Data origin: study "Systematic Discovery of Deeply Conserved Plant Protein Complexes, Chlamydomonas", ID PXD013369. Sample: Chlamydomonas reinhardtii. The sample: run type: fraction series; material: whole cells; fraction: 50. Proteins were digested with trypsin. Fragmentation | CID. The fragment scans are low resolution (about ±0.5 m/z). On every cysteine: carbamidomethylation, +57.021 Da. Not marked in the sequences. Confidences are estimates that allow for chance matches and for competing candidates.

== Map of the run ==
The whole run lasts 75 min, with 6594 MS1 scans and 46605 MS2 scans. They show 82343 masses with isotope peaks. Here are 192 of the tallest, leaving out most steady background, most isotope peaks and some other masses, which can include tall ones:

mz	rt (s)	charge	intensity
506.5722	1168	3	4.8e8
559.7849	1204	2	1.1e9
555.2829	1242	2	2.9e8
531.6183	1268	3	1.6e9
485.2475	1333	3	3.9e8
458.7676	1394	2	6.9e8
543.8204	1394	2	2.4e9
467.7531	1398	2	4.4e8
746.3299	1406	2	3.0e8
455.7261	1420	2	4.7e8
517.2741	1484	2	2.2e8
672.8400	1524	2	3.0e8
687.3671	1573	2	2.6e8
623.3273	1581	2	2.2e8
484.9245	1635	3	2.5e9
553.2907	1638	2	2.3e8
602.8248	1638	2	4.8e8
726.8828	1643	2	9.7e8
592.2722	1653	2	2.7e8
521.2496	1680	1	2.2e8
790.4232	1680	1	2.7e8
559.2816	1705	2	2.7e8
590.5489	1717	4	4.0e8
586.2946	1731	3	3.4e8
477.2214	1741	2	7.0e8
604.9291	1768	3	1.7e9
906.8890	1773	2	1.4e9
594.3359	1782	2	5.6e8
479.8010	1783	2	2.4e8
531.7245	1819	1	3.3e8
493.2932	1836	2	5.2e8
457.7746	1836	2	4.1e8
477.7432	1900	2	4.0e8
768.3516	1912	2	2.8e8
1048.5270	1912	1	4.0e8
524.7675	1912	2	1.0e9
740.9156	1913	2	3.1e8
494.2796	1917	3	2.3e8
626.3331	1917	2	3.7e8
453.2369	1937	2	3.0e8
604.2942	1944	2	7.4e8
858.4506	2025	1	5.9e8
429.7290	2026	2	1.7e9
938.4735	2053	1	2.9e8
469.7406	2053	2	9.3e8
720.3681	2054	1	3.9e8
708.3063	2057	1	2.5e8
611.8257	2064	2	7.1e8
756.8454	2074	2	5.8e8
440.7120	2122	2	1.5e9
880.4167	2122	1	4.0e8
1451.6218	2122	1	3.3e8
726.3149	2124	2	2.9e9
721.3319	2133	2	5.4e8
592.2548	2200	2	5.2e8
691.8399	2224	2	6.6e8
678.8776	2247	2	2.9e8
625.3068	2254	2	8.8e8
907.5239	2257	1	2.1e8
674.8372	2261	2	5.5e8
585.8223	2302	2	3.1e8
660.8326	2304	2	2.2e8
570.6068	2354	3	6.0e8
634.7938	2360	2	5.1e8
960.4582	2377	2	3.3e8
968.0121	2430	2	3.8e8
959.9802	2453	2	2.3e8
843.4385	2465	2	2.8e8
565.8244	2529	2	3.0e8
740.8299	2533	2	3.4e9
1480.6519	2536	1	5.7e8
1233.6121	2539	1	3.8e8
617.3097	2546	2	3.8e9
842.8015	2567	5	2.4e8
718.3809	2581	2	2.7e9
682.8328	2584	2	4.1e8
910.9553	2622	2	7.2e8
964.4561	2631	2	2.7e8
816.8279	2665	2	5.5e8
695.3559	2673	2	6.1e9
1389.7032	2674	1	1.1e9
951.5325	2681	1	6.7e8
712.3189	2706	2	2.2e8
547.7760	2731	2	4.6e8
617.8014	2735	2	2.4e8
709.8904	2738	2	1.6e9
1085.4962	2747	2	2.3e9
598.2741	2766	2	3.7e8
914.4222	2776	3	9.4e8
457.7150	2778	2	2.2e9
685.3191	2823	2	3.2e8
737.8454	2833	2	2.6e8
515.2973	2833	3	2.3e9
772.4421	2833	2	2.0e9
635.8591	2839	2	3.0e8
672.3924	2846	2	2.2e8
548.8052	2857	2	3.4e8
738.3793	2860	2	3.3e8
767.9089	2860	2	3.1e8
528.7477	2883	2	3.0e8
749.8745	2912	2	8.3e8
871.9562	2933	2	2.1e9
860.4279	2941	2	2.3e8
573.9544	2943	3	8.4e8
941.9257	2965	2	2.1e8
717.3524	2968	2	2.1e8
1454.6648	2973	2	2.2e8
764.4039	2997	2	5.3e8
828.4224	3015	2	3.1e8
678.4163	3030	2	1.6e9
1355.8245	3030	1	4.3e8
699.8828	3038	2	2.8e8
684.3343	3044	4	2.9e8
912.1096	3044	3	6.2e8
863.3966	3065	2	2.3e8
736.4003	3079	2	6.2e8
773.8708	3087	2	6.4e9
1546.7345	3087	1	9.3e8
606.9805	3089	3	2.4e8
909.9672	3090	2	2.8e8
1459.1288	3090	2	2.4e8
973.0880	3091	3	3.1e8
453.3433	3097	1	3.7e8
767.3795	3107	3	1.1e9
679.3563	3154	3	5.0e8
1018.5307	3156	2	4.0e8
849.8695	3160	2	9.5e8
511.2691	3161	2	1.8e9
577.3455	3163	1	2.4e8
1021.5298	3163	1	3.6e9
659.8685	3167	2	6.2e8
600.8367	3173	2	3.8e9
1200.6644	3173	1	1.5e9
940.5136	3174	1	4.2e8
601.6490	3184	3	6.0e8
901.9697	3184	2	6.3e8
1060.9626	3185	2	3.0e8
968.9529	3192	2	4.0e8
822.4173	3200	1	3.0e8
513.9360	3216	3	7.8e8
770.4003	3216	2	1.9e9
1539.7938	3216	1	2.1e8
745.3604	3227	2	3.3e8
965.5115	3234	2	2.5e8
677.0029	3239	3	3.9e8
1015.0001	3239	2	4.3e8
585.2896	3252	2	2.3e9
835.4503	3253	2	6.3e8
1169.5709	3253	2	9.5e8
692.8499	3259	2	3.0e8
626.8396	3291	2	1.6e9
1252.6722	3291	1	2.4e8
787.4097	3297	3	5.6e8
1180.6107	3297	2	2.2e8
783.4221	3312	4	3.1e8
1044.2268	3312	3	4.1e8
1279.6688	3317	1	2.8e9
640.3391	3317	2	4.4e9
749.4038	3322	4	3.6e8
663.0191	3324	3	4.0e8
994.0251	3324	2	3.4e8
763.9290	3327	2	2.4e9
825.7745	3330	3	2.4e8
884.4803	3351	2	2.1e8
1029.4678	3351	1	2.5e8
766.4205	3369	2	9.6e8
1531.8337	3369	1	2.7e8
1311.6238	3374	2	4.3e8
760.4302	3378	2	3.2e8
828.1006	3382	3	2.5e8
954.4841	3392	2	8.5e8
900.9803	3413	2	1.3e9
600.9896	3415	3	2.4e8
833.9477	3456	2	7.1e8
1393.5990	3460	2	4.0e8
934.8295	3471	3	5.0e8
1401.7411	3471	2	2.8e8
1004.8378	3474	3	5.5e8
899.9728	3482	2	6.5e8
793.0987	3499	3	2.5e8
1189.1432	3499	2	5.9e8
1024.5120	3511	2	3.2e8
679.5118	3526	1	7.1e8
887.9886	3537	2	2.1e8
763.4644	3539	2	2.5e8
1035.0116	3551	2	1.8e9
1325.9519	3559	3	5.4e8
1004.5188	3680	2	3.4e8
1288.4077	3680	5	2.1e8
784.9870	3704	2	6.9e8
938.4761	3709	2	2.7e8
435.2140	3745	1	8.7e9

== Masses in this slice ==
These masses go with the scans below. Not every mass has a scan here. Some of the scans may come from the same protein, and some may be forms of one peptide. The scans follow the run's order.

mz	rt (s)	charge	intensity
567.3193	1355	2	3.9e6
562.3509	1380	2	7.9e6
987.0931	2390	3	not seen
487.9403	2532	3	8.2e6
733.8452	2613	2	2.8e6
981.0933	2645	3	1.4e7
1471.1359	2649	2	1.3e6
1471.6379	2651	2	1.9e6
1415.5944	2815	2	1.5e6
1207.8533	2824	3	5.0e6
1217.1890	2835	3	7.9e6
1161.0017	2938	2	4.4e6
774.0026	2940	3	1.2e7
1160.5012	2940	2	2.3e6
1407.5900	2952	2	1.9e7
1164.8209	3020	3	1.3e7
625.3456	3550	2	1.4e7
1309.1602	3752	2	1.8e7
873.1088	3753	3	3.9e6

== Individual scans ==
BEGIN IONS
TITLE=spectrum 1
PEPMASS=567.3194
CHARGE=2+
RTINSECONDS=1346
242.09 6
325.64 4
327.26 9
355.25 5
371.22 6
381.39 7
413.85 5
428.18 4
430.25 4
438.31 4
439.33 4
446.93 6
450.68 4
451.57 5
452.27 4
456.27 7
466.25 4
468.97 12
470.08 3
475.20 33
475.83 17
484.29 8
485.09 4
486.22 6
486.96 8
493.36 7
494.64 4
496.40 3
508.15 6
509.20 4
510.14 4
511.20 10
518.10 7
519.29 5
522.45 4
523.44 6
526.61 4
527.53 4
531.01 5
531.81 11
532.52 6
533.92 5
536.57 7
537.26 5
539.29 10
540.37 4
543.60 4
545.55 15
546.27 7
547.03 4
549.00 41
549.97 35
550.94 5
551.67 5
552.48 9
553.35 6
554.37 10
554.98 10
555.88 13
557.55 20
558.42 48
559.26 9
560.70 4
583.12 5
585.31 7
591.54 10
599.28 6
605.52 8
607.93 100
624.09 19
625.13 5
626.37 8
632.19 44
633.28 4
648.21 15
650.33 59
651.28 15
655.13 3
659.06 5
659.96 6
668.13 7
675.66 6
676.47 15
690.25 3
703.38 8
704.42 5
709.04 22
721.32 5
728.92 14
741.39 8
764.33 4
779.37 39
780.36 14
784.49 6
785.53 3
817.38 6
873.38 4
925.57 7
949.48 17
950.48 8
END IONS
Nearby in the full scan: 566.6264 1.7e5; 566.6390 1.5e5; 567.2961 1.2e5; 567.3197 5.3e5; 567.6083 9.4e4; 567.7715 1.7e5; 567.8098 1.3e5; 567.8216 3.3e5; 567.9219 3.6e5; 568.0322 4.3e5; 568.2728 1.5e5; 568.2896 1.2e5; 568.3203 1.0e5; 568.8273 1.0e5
Top candidate: ALGIEPSYKR 0.99
Explained peaks: [(650.33, "y5"), (558.42, "precursor-H2O 2+"), (779.37, "y6"), (475.20, "y8 2+"), (949.48, "y8"), (651.28, "y5 isotope"), (780.36, "y6 isotope"), (531.81, "y9 2+"), (327.26, "a4"), (484.29, "b5"), (950.48, "y8 isotope"), (242.09, "b3"), (355.25, "b4"), (485.09, "b5 isotope")]

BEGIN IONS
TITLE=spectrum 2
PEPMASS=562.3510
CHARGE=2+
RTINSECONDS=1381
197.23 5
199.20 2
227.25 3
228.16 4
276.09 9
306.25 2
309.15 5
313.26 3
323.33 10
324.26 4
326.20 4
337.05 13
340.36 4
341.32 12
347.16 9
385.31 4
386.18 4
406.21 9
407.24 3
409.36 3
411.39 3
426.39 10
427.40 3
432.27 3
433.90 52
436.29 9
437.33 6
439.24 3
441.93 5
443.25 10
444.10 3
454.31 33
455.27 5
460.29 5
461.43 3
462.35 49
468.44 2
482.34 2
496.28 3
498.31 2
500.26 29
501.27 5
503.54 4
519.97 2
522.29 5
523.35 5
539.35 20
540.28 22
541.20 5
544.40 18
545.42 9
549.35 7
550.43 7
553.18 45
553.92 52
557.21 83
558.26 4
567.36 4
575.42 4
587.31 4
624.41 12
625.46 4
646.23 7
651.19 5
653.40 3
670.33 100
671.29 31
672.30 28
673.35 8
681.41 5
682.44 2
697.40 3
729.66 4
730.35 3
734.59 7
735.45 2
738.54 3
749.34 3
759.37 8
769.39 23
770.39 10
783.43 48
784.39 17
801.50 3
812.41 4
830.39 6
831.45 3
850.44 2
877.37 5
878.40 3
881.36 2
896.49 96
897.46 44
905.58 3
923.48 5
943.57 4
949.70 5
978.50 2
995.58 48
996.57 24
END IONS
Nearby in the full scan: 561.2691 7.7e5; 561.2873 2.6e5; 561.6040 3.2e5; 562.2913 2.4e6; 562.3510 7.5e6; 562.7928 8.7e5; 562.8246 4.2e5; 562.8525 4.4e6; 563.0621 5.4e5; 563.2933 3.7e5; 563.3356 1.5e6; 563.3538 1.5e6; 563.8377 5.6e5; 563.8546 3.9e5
Top candidate: KVLILGGGPNR 0.99
Explained peaks: [(670.33, "y7"), (896.49, "y9"), (557.21, "y6"), (783.43, "y8"), (995.58, "y10"), (553.18, "precursor-H2O 2+"), (897.46, "y9 isotope"), (454.31, "b4"), (671.29, "y7 isotope"), (500.26, "y5"), (996.57, "y10 isotope"), (540.28, "y6-NH3"), (784.39, "y8 isotope"), (624.41, "b6"), (341.32, "b3"), (323.33, "b3-H2O"), (443.25, "y4"), (426.39, "a4"), (436.29, "b4-H2O"), (550.43, "b5-NH3"), (549.35, "b5-H2O"), (681.41, "b7"), (541.20, "y6-NH3 isotope"), (455.27, "b4 isotope"), (501.27, "y5 isotope"), (228.16, "b2"), (625.46, "b6 isotope"), (386.18, "y3"), (558.26, "y6 isotope"), (567.36, "b5"), (738.54, "b8"), (313.26, "a3"), (444.10, "y4 isotope"), (682.44, "b7 isotope")]

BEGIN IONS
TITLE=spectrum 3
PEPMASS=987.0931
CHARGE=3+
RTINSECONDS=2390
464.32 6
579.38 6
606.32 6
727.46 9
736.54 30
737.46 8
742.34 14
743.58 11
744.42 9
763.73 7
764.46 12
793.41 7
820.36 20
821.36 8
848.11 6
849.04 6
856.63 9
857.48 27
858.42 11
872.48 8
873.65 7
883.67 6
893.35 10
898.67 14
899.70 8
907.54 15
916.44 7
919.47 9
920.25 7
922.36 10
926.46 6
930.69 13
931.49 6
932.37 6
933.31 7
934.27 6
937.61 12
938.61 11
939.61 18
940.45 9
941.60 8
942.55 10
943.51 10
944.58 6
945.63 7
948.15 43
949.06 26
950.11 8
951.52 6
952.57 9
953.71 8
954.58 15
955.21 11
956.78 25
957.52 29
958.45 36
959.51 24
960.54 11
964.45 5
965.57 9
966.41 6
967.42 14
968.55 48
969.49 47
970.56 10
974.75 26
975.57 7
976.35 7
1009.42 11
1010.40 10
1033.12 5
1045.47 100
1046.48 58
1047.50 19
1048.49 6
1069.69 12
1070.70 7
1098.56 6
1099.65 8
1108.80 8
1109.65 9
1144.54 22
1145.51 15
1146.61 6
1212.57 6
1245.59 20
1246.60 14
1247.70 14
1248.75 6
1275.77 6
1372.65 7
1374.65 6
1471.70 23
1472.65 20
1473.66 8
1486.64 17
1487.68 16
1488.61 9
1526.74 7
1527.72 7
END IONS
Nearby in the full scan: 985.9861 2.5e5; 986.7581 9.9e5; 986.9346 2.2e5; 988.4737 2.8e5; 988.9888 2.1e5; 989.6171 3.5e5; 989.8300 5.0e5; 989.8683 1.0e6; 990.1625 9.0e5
Top candidate: KQGYETIM[+15.9949]MNCNPETVSTDYDTSTR selected as M+2 0.55; alternatively KQGYETIMM[+15.9949]NCNPETVSTDYDTSTR selected as M+2 0.45
Explained peaks under the best match: [(1045.47, "y9"), (1046.48, "y9 isotope"), (948.15, "b16-H2O 2+"), (958.45, "y8"), (736.54, "y13 2+"), (857.48, "y7"), (959.51, "y8 isotope"), (1471.70, "y13"), (1144.54, "y10"), (1472.65, "y13 isotope"), (1245.59, "y11"), (820.36, "b7"), (1486.64, "b12"), (1487.68, "b12 isotope"), (1145.51, "y10 isotope"), (907.54, "b15 2+"), (967.42, "b8"), (742.34, "y6"), (1246.60, "y11 isotope"), (930.69, "y16 2+"), (1069.69, "y18 2+"), (858.42, "y7 isotope"), (727.46, "y13-H2O 2+"), (821.36, "b7 isotope"), (1099.65, "b19-H2O 2+"), (1372.65, "b11"), (793.41, "y14 2+"), (579.38, "y5"), (606.32, "b5"), (1374.65, "y12"), (1212.57, "b10"), (1098.56, "b9"), (464.32, "y4")]

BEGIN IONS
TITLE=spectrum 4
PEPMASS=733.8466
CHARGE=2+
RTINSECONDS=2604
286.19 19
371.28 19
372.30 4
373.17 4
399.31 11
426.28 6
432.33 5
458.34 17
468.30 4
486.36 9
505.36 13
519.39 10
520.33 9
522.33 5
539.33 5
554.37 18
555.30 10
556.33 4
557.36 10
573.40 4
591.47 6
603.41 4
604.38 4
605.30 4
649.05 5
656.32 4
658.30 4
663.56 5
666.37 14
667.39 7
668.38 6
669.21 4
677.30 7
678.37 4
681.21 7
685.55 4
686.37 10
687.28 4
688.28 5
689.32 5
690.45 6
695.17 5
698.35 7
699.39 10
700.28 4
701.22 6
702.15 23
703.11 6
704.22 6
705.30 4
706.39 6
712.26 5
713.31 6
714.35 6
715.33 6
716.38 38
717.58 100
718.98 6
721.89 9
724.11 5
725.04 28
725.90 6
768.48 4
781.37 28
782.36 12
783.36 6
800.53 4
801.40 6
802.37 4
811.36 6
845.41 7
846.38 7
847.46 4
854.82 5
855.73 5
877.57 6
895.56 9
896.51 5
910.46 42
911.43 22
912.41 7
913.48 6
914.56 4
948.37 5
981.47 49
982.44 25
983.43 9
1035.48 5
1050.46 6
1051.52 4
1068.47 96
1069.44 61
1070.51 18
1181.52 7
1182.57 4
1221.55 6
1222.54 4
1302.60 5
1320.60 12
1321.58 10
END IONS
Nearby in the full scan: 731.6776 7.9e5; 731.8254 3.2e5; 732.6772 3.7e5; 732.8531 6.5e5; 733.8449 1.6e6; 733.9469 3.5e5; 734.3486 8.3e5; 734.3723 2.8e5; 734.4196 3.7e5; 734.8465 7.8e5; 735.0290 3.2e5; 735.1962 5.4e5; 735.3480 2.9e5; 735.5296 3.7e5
Top candidate: LGDISAEDM[+15.9949]SWVK 0.99
Explained peaks: [(1068.47, "y9"), (1069.44, "y9 isotope"), (981.47, "y8"), (910.46, "y7"), (781.37, "y6"), (725.04, "precursor-H2O 2+"), (982.44, "y8 isotope"), (911.43, "y7 isotope"), (371.28, "a4"), (286.19, "b3"), (458.34, "a5"), (666.37, "y5"), (1320.60, "b12"), (782.36, "y6 isotope"), (399.31, "b4"), (557.36, "b6"), (519.39, "y4"), (1321.58, "b12 isotope"), (686.37, "b7"), (486.36, "b5"), (667.39, "y5 isotope"), (1181.52, "y10"), (801.40, "b8"), (1050.46, "y9-H2O"), (1221.55, "b11"), (1302.60, "b12-H2O"), (539.33, "b6-H2O"), (432.33, "y3"), (948.37, "b9"), (1035.48, "b10"), (468.30, "b5-H2O"), (1222.54, "b11 isotope"), (1182.57, "y10 isotope"), (802.37, "b8 isotope"), (687.28, "b7 isotope")]

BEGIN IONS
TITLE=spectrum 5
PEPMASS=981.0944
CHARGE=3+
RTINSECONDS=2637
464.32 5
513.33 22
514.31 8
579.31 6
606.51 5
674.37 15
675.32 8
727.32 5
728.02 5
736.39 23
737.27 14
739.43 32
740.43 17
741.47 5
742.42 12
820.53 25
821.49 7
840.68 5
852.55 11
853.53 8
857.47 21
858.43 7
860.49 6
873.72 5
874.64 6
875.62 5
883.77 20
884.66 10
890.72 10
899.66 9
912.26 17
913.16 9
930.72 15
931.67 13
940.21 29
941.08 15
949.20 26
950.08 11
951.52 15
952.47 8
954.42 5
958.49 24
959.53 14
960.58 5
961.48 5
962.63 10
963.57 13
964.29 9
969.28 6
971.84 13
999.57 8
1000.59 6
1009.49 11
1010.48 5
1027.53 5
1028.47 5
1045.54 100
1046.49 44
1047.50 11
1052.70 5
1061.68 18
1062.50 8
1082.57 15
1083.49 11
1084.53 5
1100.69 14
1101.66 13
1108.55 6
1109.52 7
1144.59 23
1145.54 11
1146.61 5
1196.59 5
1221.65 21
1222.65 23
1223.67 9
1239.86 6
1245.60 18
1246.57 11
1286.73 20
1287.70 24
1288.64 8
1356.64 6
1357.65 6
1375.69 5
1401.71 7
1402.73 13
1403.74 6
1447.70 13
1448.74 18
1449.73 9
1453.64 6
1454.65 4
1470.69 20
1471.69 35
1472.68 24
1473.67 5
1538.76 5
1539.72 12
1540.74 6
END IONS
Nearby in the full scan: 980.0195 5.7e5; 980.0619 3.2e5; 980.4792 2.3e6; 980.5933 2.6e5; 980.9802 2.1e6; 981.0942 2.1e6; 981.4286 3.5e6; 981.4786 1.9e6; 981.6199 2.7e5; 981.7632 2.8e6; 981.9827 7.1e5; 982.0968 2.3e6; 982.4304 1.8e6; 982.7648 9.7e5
Top candidate: KQGYETIMMNCNPETVSTDYDTSTR 0.99
Explained peaks: [(1045.54, "y9"), (1046.49, "y9 isotope"), (1471.69, "y13"), (940.21, "b16-H2O 2+"), (949.20, "b16 2+"), (820.53, "b7"), (958.49, "y8"), (1472.68, "y13 isotope"), (1144.59, "y10"), (857.47, "y7"), (1470.69, "b12"), (1245.60, "y11"), (1061.68, "y18 2+"), (1082.57, "b9"), (930.72, "y16 2+"), (951.52, "b8"), (1100.69, "b19 2+"), (959.53, "y8 isotope"), (742.42, "y6"), (1246.57, "y11 isotope"), (1083.49, "b9 isotope"), (1145.54, "y10 isotope"), (899.66, "b15 2+"), (952.47, "b8 isotope"), (858.43, "y7 isotope"), (821.49, "b7 isotope"), (579.31, "y5"), (1357.65, "y12-NH3"), (1356.64, "b11"), (1027.53, "y9-H2O"), (1196.59, "b10"), (464.32, "y4")]

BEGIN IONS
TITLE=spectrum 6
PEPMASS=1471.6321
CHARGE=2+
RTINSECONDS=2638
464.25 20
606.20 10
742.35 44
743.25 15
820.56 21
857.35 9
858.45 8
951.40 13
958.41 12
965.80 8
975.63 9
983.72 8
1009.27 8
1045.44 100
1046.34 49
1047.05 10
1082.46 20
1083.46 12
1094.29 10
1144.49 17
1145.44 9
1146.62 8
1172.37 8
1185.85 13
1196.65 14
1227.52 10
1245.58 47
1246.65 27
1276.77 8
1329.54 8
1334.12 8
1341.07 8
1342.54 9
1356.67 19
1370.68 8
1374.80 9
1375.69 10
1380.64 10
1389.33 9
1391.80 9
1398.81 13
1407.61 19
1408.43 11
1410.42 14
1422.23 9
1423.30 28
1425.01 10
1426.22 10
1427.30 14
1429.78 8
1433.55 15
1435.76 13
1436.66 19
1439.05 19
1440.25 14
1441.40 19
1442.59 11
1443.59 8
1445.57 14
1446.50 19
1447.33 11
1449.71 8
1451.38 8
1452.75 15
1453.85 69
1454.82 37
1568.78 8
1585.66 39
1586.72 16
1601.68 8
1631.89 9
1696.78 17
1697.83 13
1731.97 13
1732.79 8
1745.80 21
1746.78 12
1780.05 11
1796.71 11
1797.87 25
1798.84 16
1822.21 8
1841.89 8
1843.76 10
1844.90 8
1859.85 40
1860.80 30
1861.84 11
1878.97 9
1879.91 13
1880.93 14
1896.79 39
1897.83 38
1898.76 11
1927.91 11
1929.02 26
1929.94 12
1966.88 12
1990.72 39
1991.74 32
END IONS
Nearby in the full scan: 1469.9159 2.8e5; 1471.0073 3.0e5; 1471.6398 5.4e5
Top candidate: KQGYETIMMNCNPETVSTDYDTSTR selected as M+1 0.80
Explained peaks: [(1045.44, "y9"), (1046.34, "y9 isotope"), (1245.58, "y11"), (742.35, "y6"), (1859.85, "y16"), (1896.79, "b16"), (1585.66, "y14"), (1990.72, "y17"), (1897.83, "b16 isotope"), (1991.74, "y17 isotope"), (1860.80, "y16 isotope"), (1246.65, "y11 isotope"), (1797.87, "b15"), (820.56, "b7"), (1745.80, "y15"), (464.25, "y4"), (1082.46, "b9"), (1356.67, "b11"), (1144.49, "y10"), (1696.78, "b14"), (1586.72, "y14 isotope"), (1798.84, "b15 isotope"), (743.25, "y6 isotope"), (1196.65, "b10"), (1880.93, "b16-NH3 isotope"), (1879.91, "b16-NH3"), (951.40, "b8"), (1697.83, "b14 isotope"), (958.41, "y8"), (1966.88, "b17-NH3"), (1083.46, "b9 isotope"), (1746.78, "y15 isotope"), (606.20, "b5"), (1227.52, "y11-H2O"), (857.35, "y7"), (1145.44, "y10 isotope"), (1568.78, "y14-NH3"), (1841.89, "y16-H2O")]

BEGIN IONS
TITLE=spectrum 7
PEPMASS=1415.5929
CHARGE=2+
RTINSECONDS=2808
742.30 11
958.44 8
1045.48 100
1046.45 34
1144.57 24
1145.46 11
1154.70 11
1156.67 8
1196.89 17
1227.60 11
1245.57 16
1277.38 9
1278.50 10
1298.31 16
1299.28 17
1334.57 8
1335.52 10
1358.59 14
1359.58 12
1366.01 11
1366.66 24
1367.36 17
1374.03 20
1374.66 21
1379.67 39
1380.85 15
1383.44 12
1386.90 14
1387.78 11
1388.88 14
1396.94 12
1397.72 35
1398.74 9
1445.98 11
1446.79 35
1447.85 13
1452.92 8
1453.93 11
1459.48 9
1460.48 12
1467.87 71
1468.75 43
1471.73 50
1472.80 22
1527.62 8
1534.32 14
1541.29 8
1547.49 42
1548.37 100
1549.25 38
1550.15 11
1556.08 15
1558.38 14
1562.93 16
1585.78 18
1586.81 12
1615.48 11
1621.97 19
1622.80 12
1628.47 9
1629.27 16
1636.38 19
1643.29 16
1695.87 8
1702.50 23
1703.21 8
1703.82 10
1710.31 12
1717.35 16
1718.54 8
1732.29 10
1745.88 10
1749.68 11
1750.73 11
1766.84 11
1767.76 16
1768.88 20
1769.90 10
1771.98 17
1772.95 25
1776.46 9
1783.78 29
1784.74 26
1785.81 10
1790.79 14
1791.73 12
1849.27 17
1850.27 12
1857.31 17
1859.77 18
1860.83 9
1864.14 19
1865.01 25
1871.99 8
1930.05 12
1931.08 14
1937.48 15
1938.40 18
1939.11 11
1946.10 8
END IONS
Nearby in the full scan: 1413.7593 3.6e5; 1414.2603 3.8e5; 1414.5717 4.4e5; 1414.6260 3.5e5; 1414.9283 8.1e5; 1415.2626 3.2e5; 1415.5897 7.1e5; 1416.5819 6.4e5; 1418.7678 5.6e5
Top candidate: QGYETIMM[+15.9949]NCNPETVSTDYDTSTR selected as M+1 0.45; alternatively QGYETIM[+15.9949]MNCNPETVSTDYDTSTR selected as M+1 0.40
Explained peaks under the best match: [(1045.48, "y9"), (1471.73, "y13"), (1046.45, "y9 isotope"), (1144.57, "y10"), (1472.80, "y13 isotope"), (1374.66, "y12"), (1768.88, "b15-NH3 isotope"), (1859.77, "y16"), (1585.78, "y14"), (1767.76, "b15-NH3"), (1245.57, "y11"), (1358.59, "b11"), (1586.81, "y14 isotope"), (1359.58, "b11 isotope"), (1145.46, "y10 isotope"), (1227.60, "y11-H2O or b10-NH3"), (1766.84, "b15-H2O"), (742.30, "y6"), (1745.88, "y15"), (1860.83, "y16 isotope"), (958.44, "y8")]

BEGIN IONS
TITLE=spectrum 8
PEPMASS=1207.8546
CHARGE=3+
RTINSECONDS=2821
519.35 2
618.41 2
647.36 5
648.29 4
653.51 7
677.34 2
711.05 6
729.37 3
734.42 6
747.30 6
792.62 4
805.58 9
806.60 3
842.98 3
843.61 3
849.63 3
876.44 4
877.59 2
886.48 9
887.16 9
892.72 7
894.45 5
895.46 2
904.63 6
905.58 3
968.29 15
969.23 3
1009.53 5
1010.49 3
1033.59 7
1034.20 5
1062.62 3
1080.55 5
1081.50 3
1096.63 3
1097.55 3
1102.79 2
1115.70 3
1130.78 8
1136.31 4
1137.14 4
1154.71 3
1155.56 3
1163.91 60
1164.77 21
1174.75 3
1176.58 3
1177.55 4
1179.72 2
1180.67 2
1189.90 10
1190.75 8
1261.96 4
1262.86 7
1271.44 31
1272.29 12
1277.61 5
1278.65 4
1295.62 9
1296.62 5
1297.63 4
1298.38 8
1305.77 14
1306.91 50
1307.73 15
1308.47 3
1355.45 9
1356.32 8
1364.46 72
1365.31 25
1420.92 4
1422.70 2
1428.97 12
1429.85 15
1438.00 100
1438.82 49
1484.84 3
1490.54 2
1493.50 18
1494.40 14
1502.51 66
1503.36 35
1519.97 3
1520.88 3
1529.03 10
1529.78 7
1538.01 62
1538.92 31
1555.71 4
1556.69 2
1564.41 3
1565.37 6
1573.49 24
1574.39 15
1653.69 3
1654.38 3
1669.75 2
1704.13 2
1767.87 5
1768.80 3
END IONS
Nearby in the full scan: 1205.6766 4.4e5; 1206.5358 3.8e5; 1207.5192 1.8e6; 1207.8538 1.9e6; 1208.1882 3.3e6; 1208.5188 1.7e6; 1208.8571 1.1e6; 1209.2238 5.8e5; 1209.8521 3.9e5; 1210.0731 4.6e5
Top candidate: VDTCAAEFDANTPYM[+15.9949]YSTYDGN[+0.9840]TEVAATNERK 0.60; alternatively VDTCAAEFDANTPYM[+15.9949]YSTYDGNTEVAATN[+0.9840]ERK 0.25
Explained peaks under the best match: [(1438.00, "y25 2+"), (1364.46, "y24 2+"), (1502.51, "y26 2+"), (1538.01, "y27 2+"), (1163.91, "y20 2+"), (1306.91, "y23 2+"), (1271.44, "y22 2+"), (1573.49, "y28 2+"), (968.29, "b17-H2O 2+ or b17-NH3 2+"), (1295.62, "b12"), (1298.38, "y23-H2O 2+ or y23-NH3 2+"), (747.30, "b7"), (1034.20, "y18 2+"), (1296.62, "b12 isotope"), (894.45, "b8"), (1009.53, "b9"), (647.36, "y5"), (1080.55, "b10"), (1277.61, "b12-H2O"), (1278.65, "b12-H2O isotope"), (1555.71, "b14"), (876.44, "b8-H2O"), (729.37, "b7-H2O"), (1081.50, "b10 isotope"), (1653.69, "y29 2+"), (1115.70, "y19 2+"), (1010.49, "b9 isotope"), (895.46, "b8 isotope"), (1556.69, "b14 isotope"), (1669.75, "y15"), (877.59, "b8-H2O isotope"), (618.41, "b6")]

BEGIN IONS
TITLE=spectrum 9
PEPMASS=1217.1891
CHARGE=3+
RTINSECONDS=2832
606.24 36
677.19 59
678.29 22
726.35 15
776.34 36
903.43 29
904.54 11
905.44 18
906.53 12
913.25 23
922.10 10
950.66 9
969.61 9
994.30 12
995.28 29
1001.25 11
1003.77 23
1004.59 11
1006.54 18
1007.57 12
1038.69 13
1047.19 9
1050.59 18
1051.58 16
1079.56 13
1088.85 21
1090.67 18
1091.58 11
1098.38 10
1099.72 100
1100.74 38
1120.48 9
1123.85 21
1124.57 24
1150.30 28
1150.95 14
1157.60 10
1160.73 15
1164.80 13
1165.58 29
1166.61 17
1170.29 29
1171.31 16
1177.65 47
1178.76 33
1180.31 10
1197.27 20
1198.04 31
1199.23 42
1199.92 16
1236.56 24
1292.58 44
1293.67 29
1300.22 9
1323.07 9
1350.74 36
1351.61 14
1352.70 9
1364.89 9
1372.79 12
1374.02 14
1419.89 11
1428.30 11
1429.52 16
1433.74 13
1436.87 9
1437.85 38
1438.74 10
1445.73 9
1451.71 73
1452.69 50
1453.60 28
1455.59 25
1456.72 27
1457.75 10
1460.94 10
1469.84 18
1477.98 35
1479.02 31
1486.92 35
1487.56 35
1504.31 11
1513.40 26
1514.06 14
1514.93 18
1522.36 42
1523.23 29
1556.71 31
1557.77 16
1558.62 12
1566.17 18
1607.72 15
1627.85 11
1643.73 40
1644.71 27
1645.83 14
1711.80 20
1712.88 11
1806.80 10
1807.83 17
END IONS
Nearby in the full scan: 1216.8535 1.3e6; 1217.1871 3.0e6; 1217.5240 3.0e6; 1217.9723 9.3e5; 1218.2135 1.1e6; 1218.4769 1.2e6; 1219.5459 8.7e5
Top candidate: RVDTCAAEFDANTPYM[+15.9949]YSTYDGNTEVAATNER selected as M+1 0.45
Explained peaks: [(1099.72, "y19 2+"), (1451.71, "b13"), (1452.69, "b13 isotope"), (1350.74, "b12"), (1556.71, "b28-H2O 2+"), (903.43, "b8"), (1165.58, "b10"), (1150.30, "y20 2+"), (1236.56, "b11"), (1711.80, "b15"), (1050.59, "b9"), (1166.61, "b10 isotope"), (726.35, "b13 2+"), (1351.61, "b12 isotope"), (1374.02, "y24 2+"), (1433.74, "b13-H2O"), (1627.85, "y15"), (904.54, "b8 isotope"), (1712.88, "b15 isotope"), (1300.22, "y23 2+"), (969.61, "y17 2+")]

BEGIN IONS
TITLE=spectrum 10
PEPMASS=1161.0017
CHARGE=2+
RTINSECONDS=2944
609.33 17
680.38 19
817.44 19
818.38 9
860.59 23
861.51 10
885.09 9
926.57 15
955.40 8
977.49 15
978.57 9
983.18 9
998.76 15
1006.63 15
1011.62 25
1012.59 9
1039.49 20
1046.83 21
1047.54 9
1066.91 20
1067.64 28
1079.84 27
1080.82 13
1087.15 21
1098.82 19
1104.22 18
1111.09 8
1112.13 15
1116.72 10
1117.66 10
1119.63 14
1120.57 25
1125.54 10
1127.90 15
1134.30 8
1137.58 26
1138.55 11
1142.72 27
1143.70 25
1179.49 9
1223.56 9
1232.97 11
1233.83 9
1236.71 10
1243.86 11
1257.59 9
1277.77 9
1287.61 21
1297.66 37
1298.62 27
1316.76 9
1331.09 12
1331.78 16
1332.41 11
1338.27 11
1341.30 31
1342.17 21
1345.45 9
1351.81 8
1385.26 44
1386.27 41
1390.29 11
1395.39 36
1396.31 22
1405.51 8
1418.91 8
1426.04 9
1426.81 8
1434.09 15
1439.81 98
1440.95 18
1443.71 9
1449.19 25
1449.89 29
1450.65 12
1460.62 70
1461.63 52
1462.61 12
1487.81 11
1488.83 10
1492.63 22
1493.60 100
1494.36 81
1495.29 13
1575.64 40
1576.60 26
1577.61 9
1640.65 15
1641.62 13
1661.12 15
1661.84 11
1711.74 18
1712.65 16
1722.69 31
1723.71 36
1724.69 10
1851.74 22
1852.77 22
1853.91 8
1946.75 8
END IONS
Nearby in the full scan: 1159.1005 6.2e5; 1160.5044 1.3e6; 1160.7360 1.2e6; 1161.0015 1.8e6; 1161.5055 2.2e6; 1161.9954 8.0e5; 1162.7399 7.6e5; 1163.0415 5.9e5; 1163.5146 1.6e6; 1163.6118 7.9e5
Top candidate: IGQGIEFDYCCCHASFSLR selected as M+1 0.99
Explained peaks: [(1460.62, "y11"), (1461.63, "y11 isotope"), (1575.64, "y12"), (1297.66, "y10"), (1723.71, "y13 isotope"), (1722.69, "y13"), (1298.62, "y10 isotope"), (1576.60, "y12 isotope"), (1137.58, "y9"), (1011.62, "y16 2+"), (1120.57, "y9-NH3"), (860.59, "b8"), (1851.74, "y14"), (1852.77, "y14 isotope"), (817.44, "y7"), (680.38, "y6"), (1711.74, "b14"), (1104.22, "y18 2+"), (609.33, "y5"), (1712.65, "b14 isotope"), (977.49, "y8"), (926.57, "y14 2+"), (1640.65, "b13"), (1641.62, "b13 isotope"), (1138.55, "y9 isotope"), (861.51, "b8 isotope"), (978.57, "y8 isotope"), (818.38, "y7 isotope"), (983.18, "y15 2+")]

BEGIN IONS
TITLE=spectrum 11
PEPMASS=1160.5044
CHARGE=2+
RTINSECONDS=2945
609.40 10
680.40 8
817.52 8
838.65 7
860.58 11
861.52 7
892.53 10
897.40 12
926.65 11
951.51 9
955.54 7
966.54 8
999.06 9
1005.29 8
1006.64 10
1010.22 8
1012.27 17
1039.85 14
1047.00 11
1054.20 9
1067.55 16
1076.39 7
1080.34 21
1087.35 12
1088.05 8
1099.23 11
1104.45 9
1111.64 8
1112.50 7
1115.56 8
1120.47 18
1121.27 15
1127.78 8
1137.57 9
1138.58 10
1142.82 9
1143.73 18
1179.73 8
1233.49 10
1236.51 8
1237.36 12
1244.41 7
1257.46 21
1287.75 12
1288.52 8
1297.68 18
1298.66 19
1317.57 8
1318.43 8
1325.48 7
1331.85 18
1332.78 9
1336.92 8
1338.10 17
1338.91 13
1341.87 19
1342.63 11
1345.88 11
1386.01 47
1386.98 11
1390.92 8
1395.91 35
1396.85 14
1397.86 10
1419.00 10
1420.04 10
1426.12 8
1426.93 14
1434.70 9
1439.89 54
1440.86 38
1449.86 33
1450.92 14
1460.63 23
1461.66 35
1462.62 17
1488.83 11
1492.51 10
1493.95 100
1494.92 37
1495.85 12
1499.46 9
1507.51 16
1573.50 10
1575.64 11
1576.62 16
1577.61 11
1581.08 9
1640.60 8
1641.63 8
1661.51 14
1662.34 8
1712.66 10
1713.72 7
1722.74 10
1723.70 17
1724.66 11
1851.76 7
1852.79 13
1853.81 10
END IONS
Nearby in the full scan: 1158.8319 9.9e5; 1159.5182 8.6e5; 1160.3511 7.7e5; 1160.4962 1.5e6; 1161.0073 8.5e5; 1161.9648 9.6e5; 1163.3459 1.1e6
Top candidate: IGQGIEFDYCCCHASFSLR 0.90
Explained peaks: [(1460.63, "y11"), (1120.47, "y9-NH3"), (1297.68, "y10"), (1121.27, "y9-NH3 isotope"), (860.58, "b8"), (1575.64, "y12"), (926.65, "y14 2+"), (1722.74, "y13"), (609.40, "y5"), (1137.57, "y9"), (1640.60, "b13"), (1641.63, "b13 isotope"), (680.40, "y6"), (1005.29, "b9-H2O"), (817.52, "y7"), (1325.48, "b11-H2O"), (1851.76, "y14"), (861.52, "b8 isotope")]

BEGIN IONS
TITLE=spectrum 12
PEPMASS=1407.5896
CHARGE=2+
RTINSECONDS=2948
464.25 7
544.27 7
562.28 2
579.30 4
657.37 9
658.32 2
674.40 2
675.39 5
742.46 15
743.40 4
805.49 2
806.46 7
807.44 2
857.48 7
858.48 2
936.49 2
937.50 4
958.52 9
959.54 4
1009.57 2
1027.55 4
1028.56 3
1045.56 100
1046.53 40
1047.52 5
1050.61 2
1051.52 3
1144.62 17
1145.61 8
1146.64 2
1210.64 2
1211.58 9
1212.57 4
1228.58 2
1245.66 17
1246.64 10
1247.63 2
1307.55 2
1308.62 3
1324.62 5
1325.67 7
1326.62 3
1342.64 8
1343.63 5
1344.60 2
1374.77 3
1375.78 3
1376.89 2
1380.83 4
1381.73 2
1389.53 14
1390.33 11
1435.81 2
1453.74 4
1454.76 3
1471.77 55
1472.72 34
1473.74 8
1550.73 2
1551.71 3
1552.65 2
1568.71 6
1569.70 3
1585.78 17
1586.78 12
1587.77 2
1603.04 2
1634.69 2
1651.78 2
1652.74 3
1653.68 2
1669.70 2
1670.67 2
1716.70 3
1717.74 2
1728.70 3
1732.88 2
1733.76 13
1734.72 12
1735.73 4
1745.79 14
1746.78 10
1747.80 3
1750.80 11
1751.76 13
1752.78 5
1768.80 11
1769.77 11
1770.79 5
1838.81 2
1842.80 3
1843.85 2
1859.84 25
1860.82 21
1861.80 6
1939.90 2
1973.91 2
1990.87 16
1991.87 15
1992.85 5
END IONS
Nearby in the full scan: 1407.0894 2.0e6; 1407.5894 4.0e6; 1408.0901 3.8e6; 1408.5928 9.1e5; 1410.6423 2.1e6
Top candidate: QGYETIMMNCNPETVSTDYDTSTR selected as M+1 0.98
Explained peaks: [(1045.56, "y9"), (1471.77, "y13"), (1046.53, "y9 isotope"), (1472.72, "y13 isotope"), (1859.84, "y16"), (1860.82, "y16 isotope"), (1245.66, "y11"), (1144.62, "y10"), (1585.78, "y14"), (1990.87, "y17"), (742.46, "y6"), (1991.87, "y17 isotope"), (1745.79, "y15"), (1751.76, "b15-NH3"), (1586.78, "y14 isotope"), (1768.80, "b15"), (1769.77, "b15 isotope"), (1750.80, "b15-H2O"), (1746.78, "y15 isotope"), (1246.64, "y11 isotope"), (958.52, "y8"), (1211.58, "b10-NH3"), (1342.64, "b11"), (1145.61, "y10 isotope"), (857.48, "y7"), (1325.67, "b11-NH3"), (464.25, "y4"), (806.46, "b7-NH3"), (1752.78, "b15-NH3 isotope"), (1343.63, "b11 isotope"), (1324.62, "b11-H2O"), (675.39, "b6-NH3"), (1212.57, "b10-NH3 isotope"), (1027.55, "y9-H2O"), (1453.74, "y13-H2O"), (743.40, "y6 isotope"), (959.54, "y8 isotope"), (937.50, "b8-NH3"), (1842.80, "y16-NH3"), (1374.77, "y12"), (1326.62, "b11-NH3 isotope"), (1551.71, "b13-NH3"), (1728.70, "y15-NH3"), (1375.78, "y12 isotope"), (1652.74, "b14-NH3"), (1051.52, "b9-NH3"), (936.49, "b8-H2O"), (674.40, "b6-H2O"), (1843.85, "y16-NH3 isotope"), (1669.70, "b14"), (562.28, "b5-NH3"), (1210.64, "b10-H2O"), (805.49, "b7-H2O"), (1670.67, "b14 isotope"), (858.48, "y7 isotope"), (1651.78, "b14-H2O"), (1973.91, "y17-NH3"), (807.44, "b7-NH3 isotope"), (1550.73, "b13-H2O"), (1939.90, "b17-NH3"), (1552.65, "b13-NH3 isotope"), (1653.68, "b14-NH3 isotope"), (1838.81, "b16-NH3"), (1050.61, "b9-H2O")]

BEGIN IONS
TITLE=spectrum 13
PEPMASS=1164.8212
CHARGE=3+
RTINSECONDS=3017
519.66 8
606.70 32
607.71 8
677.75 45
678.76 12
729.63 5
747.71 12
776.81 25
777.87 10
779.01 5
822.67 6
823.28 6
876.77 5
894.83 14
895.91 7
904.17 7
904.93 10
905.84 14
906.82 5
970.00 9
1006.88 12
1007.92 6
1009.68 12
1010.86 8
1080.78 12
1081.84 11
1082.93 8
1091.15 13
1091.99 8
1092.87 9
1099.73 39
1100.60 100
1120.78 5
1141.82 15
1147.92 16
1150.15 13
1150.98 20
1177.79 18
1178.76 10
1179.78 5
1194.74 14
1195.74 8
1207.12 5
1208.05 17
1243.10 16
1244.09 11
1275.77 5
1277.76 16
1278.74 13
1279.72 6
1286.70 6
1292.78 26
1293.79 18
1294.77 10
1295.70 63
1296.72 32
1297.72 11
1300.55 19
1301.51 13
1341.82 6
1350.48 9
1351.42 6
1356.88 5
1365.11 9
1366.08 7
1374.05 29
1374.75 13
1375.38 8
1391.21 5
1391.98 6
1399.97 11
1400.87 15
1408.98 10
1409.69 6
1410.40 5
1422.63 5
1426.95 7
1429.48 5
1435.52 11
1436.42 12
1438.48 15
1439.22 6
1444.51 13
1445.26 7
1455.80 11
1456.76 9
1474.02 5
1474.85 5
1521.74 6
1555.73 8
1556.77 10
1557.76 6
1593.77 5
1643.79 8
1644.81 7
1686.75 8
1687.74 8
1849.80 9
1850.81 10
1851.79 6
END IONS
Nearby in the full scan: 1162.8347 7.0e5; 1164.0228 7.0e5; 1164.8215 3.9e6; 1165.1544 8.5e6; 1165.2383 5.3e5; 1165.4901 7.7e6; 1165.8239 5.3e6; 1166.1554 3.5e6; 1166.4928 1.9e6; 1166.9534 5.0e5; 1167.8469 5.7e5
Top candidate: VDTCAAEFDANTPYM[+15.9949]YSTYDGNTEVAATNER 0.90
Explained peaks: [(1295.70, "b12"), (1099.73, "y19 2+"), (1296.72, "b12 isotope"), (1374.05, "y24 2+"), (1277.76, "b12-H2O"), (1438.48, "y25 2+"), (1194.74, "b11"), (1374.75, "b13-H2O"), (1150.15, "y20 2+"), (1009.68, "b9"), (1080.78, "b10"), (1010.86, "b9 isotope"), (1195.74, "b11 isotope"), (1555.73, "b14"), (1429.48, "y25-H2O 2+"), (1474.02, "y26 2+"), (729.63, "b7-H2O"), (1207.12, "y21 2+")]

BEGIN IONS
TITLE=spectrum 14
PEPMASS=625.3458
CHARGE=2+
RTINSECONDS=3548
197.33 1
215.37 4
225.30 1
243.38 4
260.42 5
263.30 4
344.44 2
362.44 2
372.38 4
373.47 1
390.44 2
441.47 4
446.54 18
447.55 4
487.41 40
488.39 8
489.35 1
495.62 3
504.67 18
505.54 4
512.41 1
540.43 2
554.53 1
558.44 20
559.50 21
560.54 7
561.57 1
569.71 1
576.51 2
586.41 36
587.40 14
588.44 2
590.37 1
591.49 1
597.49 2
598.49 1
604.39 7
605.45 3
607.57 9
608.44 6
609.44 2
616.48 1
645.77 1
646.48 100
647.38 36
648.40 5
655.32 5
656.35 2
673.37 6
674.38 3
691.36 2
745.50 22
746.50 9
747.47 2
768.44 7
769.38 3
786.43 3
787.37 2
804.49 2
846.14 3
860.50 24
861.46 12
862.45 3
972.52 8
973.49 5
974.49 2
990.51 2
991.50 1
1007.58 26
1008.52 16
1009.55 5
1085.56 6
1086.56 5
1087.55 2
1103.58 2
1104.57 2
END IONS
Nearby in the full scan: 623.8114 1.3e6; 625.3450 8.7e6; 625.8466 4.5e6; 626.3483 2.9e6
Top candidate: ELFDVSLWLK 0.99
Explained peaks: [(646.48, "y5"), (487.41, "b4-H2O"), (647.38, "y5 isotope"), (586.41, "b5-H2O"), (1007.58, "y8"), (860.50, "y7"), (745.50, "y6"), (559.50, "y4"), (504.67, "y8 2+"), (446.54, "y3"), (1008.52, "y8 isotope"), (587.40, "b5-H2O isotope"), (861.46, "y7 isotope"), (746.50, "y6 isotope"), (488.39, "b4-H2O isotope"), (972.52, "b8-H2O"), (560.54, "y4 isotope"), (604.39, "b5"), (673.37, "b6-H2O"), (1085.56, "b9-H2O"), (973.49, "b8-H2O isotope"), (1086.56, "b9-H2O isotope"), (260.42, "y2"), (372.38, "b3-H2O"), (447.55, "y3 isotope"), (215.37, "a2"), (786.43, "b7-H2O"), (674.38, "b6-H2O isotope"), (605.45, "b5 isotope"), (1103.58, "b9"), (390.44, "b3"), (1104.57, "b9 isotope"), (787.37, "b7-H2O isotope"), (373.47, "b3-H2O isotope")]

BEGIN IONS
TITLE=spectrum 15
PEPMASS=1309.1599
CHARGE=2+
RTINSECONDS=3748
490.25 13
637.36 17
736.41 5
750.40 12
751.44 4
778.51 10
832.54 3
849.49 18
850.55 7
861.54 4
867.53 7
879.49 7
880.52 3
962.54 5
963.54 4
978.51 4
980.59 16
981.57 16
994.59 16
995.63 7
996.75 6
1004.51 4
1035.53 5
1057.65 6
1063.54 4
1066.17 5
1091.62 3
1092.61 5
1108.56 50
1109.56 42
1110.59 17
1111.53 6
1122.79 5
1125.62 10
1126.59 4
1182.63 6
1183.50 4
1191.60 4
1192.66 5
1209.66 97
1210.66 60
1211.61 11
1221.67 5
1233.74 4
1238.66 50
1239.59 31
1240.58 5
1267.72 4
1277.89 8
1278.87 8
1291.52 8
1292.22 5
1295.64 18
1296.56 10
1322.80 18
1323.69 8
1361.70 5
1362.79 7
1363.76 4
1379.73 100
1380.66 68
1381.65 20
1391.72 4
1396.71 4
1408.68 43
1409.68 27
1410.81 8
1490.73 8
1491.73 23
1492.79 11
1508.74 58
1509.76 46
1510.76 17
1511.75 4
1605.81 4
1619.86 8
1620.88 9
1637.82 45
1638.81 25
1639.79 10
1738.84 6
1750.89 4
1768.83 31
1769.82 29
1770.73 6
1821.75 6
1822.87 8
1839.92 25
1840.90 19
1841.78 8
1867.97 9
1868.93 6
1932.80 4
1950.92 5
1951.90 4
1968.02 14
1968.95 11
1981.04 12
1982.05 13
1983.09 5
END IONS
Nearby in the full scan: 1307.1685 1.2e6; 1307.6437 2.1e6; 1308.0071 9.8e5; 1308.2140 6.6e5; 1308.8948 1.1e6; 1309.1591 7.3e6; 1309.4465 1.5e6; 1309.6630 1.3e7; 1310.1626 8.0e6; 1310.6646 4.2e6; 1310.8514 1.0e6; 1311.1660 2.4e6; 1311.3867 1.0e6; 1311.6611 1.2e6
Top candidate: IFILYQAMEEGLTNDELFELTK 0.99
Explained peaks: [(1379.73, "y12"), (1209.66, "y10"), (1380.66, "y12 isotope"), (1210.66, "y10 isotope"), (1508.74, "y13"), (1238.66, "b10"), (1108.56, "y9"), (1637.82, "y14"), (1408.68, "b12"), (1768.83, "y15"), (1239.59, "b10 isotope"), (1769.82, "y15 isotope"), (1409.68, "b12 isotope"), (1638.81, "y14 isotope"), (1839.92, "y16"), (1491.73, "b13-H2O or y13-NH3"), (1840.90, "y16 isotope"), (849.49, "b7"), (1295.64, "b11"), (1322.80, "y11"), (637.36, "y5"), (994.59, "y8"), (980.59, "b8"), (1968.02, "y17"), (1982.05, "b17 isotope"), (490.25, "y4"), (750.40, "y6"), (1981.04, "b17"), (1968.95, "y17 isotope"), (778.51, "b6"), (1296.56, "b11 isotope"), (1867.97, "b16"), (1490.73, "y13-H2O"), (1323.69, "y11 isotope"), (1822.87, "y16-NH3"), (1619.86, "y14-H2O"), (995.63, "y8 isotope"), (850.55, "b7 isotope"), (879.49, "y7"), (1868.93, "b16 isotope"), (1738.84, "b15"), (1361.70, "y12-H2O"), (1950.92, "y17-NH3"), (1066.17, "y18 2+"), (1122.79, "y19 2+"), (1221.67, "b10-NH3"), (962.54, "b8-H2O"), (1092.61, "b9-NH3"), (1192.66, "y10-NH3"), (751.44, "y6 isotope"), (1750.89, "y15-H2O"), (1267.72, "a11"), (1951.90, "y17-NH3 isotope"), (1391.72, "b12-NH3"), (1191.60, "y10-H2O"), (861.54, "y7-H2O"), (1605.81, "b14-H2O"), (880.52, "y7 isotope"), (832.54, "b7-NH3")]

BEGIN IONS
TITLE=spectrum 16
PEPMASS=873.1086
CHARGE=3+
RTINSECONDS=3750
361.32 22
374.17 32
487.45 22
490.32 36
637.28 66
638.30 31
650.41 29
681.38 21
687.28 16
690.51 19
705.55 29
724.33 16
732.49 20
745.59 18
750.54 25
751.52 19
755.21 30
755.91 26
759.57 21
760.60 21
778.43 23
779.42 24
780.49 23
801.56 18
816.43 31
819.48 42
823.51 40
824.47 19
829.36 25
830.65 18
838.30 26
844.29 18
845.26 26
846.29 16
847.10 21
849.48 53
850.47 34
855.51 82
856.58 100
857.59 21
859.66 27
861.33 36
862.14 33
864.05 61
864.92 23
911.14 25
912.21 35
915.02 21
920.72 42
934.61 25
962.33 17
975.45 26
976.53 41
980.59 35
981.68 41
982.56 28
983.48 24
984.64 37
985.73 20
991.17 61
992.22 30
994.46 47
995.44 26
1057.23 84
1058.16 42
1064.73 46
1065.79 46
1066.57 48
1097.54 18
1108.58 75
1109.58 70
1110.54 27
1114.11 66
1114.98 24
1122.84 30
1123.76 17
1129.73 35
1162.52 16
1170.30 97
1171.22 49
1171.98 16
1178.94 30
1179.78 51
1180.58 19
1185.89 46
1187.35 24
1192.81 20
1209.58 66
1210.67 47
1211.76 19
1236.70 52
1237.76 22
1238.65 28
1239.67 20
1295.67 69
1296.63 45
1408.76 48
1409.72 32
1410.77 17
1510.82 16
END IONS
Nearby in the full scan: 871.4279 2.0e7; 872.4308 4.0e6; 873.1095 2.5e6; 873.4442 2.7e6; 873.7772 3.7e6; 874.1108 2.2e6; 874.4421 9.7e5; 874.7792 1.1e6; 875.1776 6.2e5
Same neutral mass as scan 15, at another charge and at about the same time. The peaks in common include scan 15's b12, y4, y5, y6, y8, y9, y10 and y19 2+.
Top candidate: IFILYQAMEEGLTNDELFELTK 0.99
Explained peaks: [(1108.58, "y9"), (1295.67, "b11"), (637.28, "y5"), (1209.58, "y10"), (991.17, "b17 2+"), (849.48, "b7"), (1408.76, "b12"), (994.46, "y8"), (1210.67, "y10 isotope"), (1064.73, "b18 2+"), (1185.89, "b20 2+"), (1296.63, "b11 isotope"), (920.72, "y16 2+"), (819.48, "y14 2+"), (984.64, "y17 2+"), (490.32, "y4"), (980.59, "b8"), (850.47, "b7 isotope"), (1409.72, "b12 isotope"), (374.17, "b3"), (638.30, "y5 isotope"), (1178.94, "y20 2+"), (755.21, "y13 2+ or b13 2+"), (1122.84, "y19 2+"), (650.41, "b5"), (1238.65, "b10"), (995.44, "y8 isotope"), (934.61, "b16 2+"), (750.54, "y6"), (778.43, "b6"), (361.32, "y3"), (487.45, "b4"), (681.38, "y12-H2O 2+"), (1239.67, "b10 isotope"), (690.51, "y12 2+")]

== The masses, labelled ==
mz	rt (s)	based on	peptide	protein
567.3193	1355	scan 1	ALGIEPSYKR	Carbamoyl phosphate synthase arginine-specific large chain, chloroplastic (A0A2K3DGA4)
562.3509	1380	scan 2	KVLILGGGPNR	Carbamoyl phosphate synthase arginine-specific large chain, chloroplastic (A0A2K3DGA4)
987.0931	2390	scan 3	KQGYETIM[+15.9949]MNCNPETVSTDYDTSTR selected as M+2 (site uncertain)	Carbamoyl phosphate synthase arginine-specific large chain, chloroplastic (A0A2K3DGA4)
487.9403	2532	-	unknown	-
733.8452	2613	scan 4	LGDISAEDM[+15.9949]SWVK	Carbamoyl phosphate synthase arginine-specific large chain, chloroplastic (A0A2K3DGA4)
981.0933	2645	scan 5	KQGYETIMMNCNPETVSTDYDTSTR	Carbamoyl phosphate synthase arginine-specific large chain, chloroplastic (A0A2K3DGA4)
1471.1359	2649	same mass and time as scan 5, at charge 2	KQGYETIMMNCNPETVSTDYDTSTR	Carbamoyl phosphate synthase arginine-specific large chain, chloroplastic (A0A2K3DGA4)
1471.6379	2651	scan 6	KQGYETIMMNCNPETVSTDYDTSTR selected as M+1 (uncertain)	Carbamoyl phosphate synthase arginine-specific large chain, chloroplastic (A0A2K3DGA4), if the peptide is right
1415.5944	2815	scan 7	QGYETIMM[+15.9949]NCNPETVSTDYDTSTR selected as M+1 (site uncertain)	Carbamoyl phosphate synthase arginine-specific large chain, chloroplastic (A0A2K3DGA4)
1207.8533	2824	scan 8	VDTCAAEFDANTPYM[+15.9949]YSTYDGN[+0.9840]TEVAATNERK (uncertain)	Carbamoyl phosphate synthase arginine-specific large chain, chloroplastic (A0A2K3DGA4)
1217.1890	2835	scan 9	RVDTCAAEFDANTPYM[+15.9949]YSTYDGNTEVAATNER selected as M+1 (only a guess)	Carbamoyl phosphate synthase arginine-specific large chain, chloroplastic (A0A2K3DGA4), if the peptide is right
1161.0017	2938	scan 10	IGQGIEFDYCCCHASFSLR selected as M+1	Carbamoyl phosphate synthase arginine-specific large chain, chloroplastic (A0A2K3DGA4)
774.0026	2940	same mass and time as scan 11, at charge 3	IGQGIEFDYCCCHASFSLR	Carbamoyl phosphate synthase arginine-specific large chain, chloroplastic (A0A2K3DGA4)
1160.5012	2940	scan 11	IGQGIEFDYCCCHASFSLR	Carbamoyl phosphate synthase arginine-specific large chain, chloroplastic (A0A2K3DGA4)
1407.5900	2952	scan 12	QGYETIMMNCNPETVSTDYDTSTR selected as M+1	Carbamoyl phosphate synthase arginine-specific large chain, chloroplastic (A0A2K3DGA4)
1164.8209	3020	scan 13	VDTCAAEFDANTPYM[+15.9949]YSTYDGNTEVAATNER	Carbamoyl phosphate synthase arginine-specific large chain, chloroplastic (A0A2K3DGA4)
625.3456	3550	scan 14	ELFDVSLWLK	Carbamoyl phosphate synthase arginine-specific large chain, chloroplastic (A0A2K3DGA4)
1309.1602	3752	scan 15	IFILYQAMEEGLTNDELFELTK	Carbamoyl phosphate synthase arginine-specific large chain, chloroplastic (A0A2K3DGA4)
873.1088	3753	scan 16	IFILYQAMEEGLTNDELFELTK	Carbamoyl phosphate synthase arginine-specific large chain, chloroplastic (A0A2K3DGA4)

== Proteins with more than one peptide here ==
- Scans 1, 2, 3, 4, 5, 7, 8, 10, 11, 12, 13, 14, 15 and 16: 10 peptides of Carbamoyl phosphate synthase arginine-specific large chain, chloroplastic (CHLRE_08g358580v5, A0A2K3DGA4). These scans cover residues 515-536, 547-556, 560-572 and 598-693 of its 1177 residues. Scans 6 and 9 may belong here too.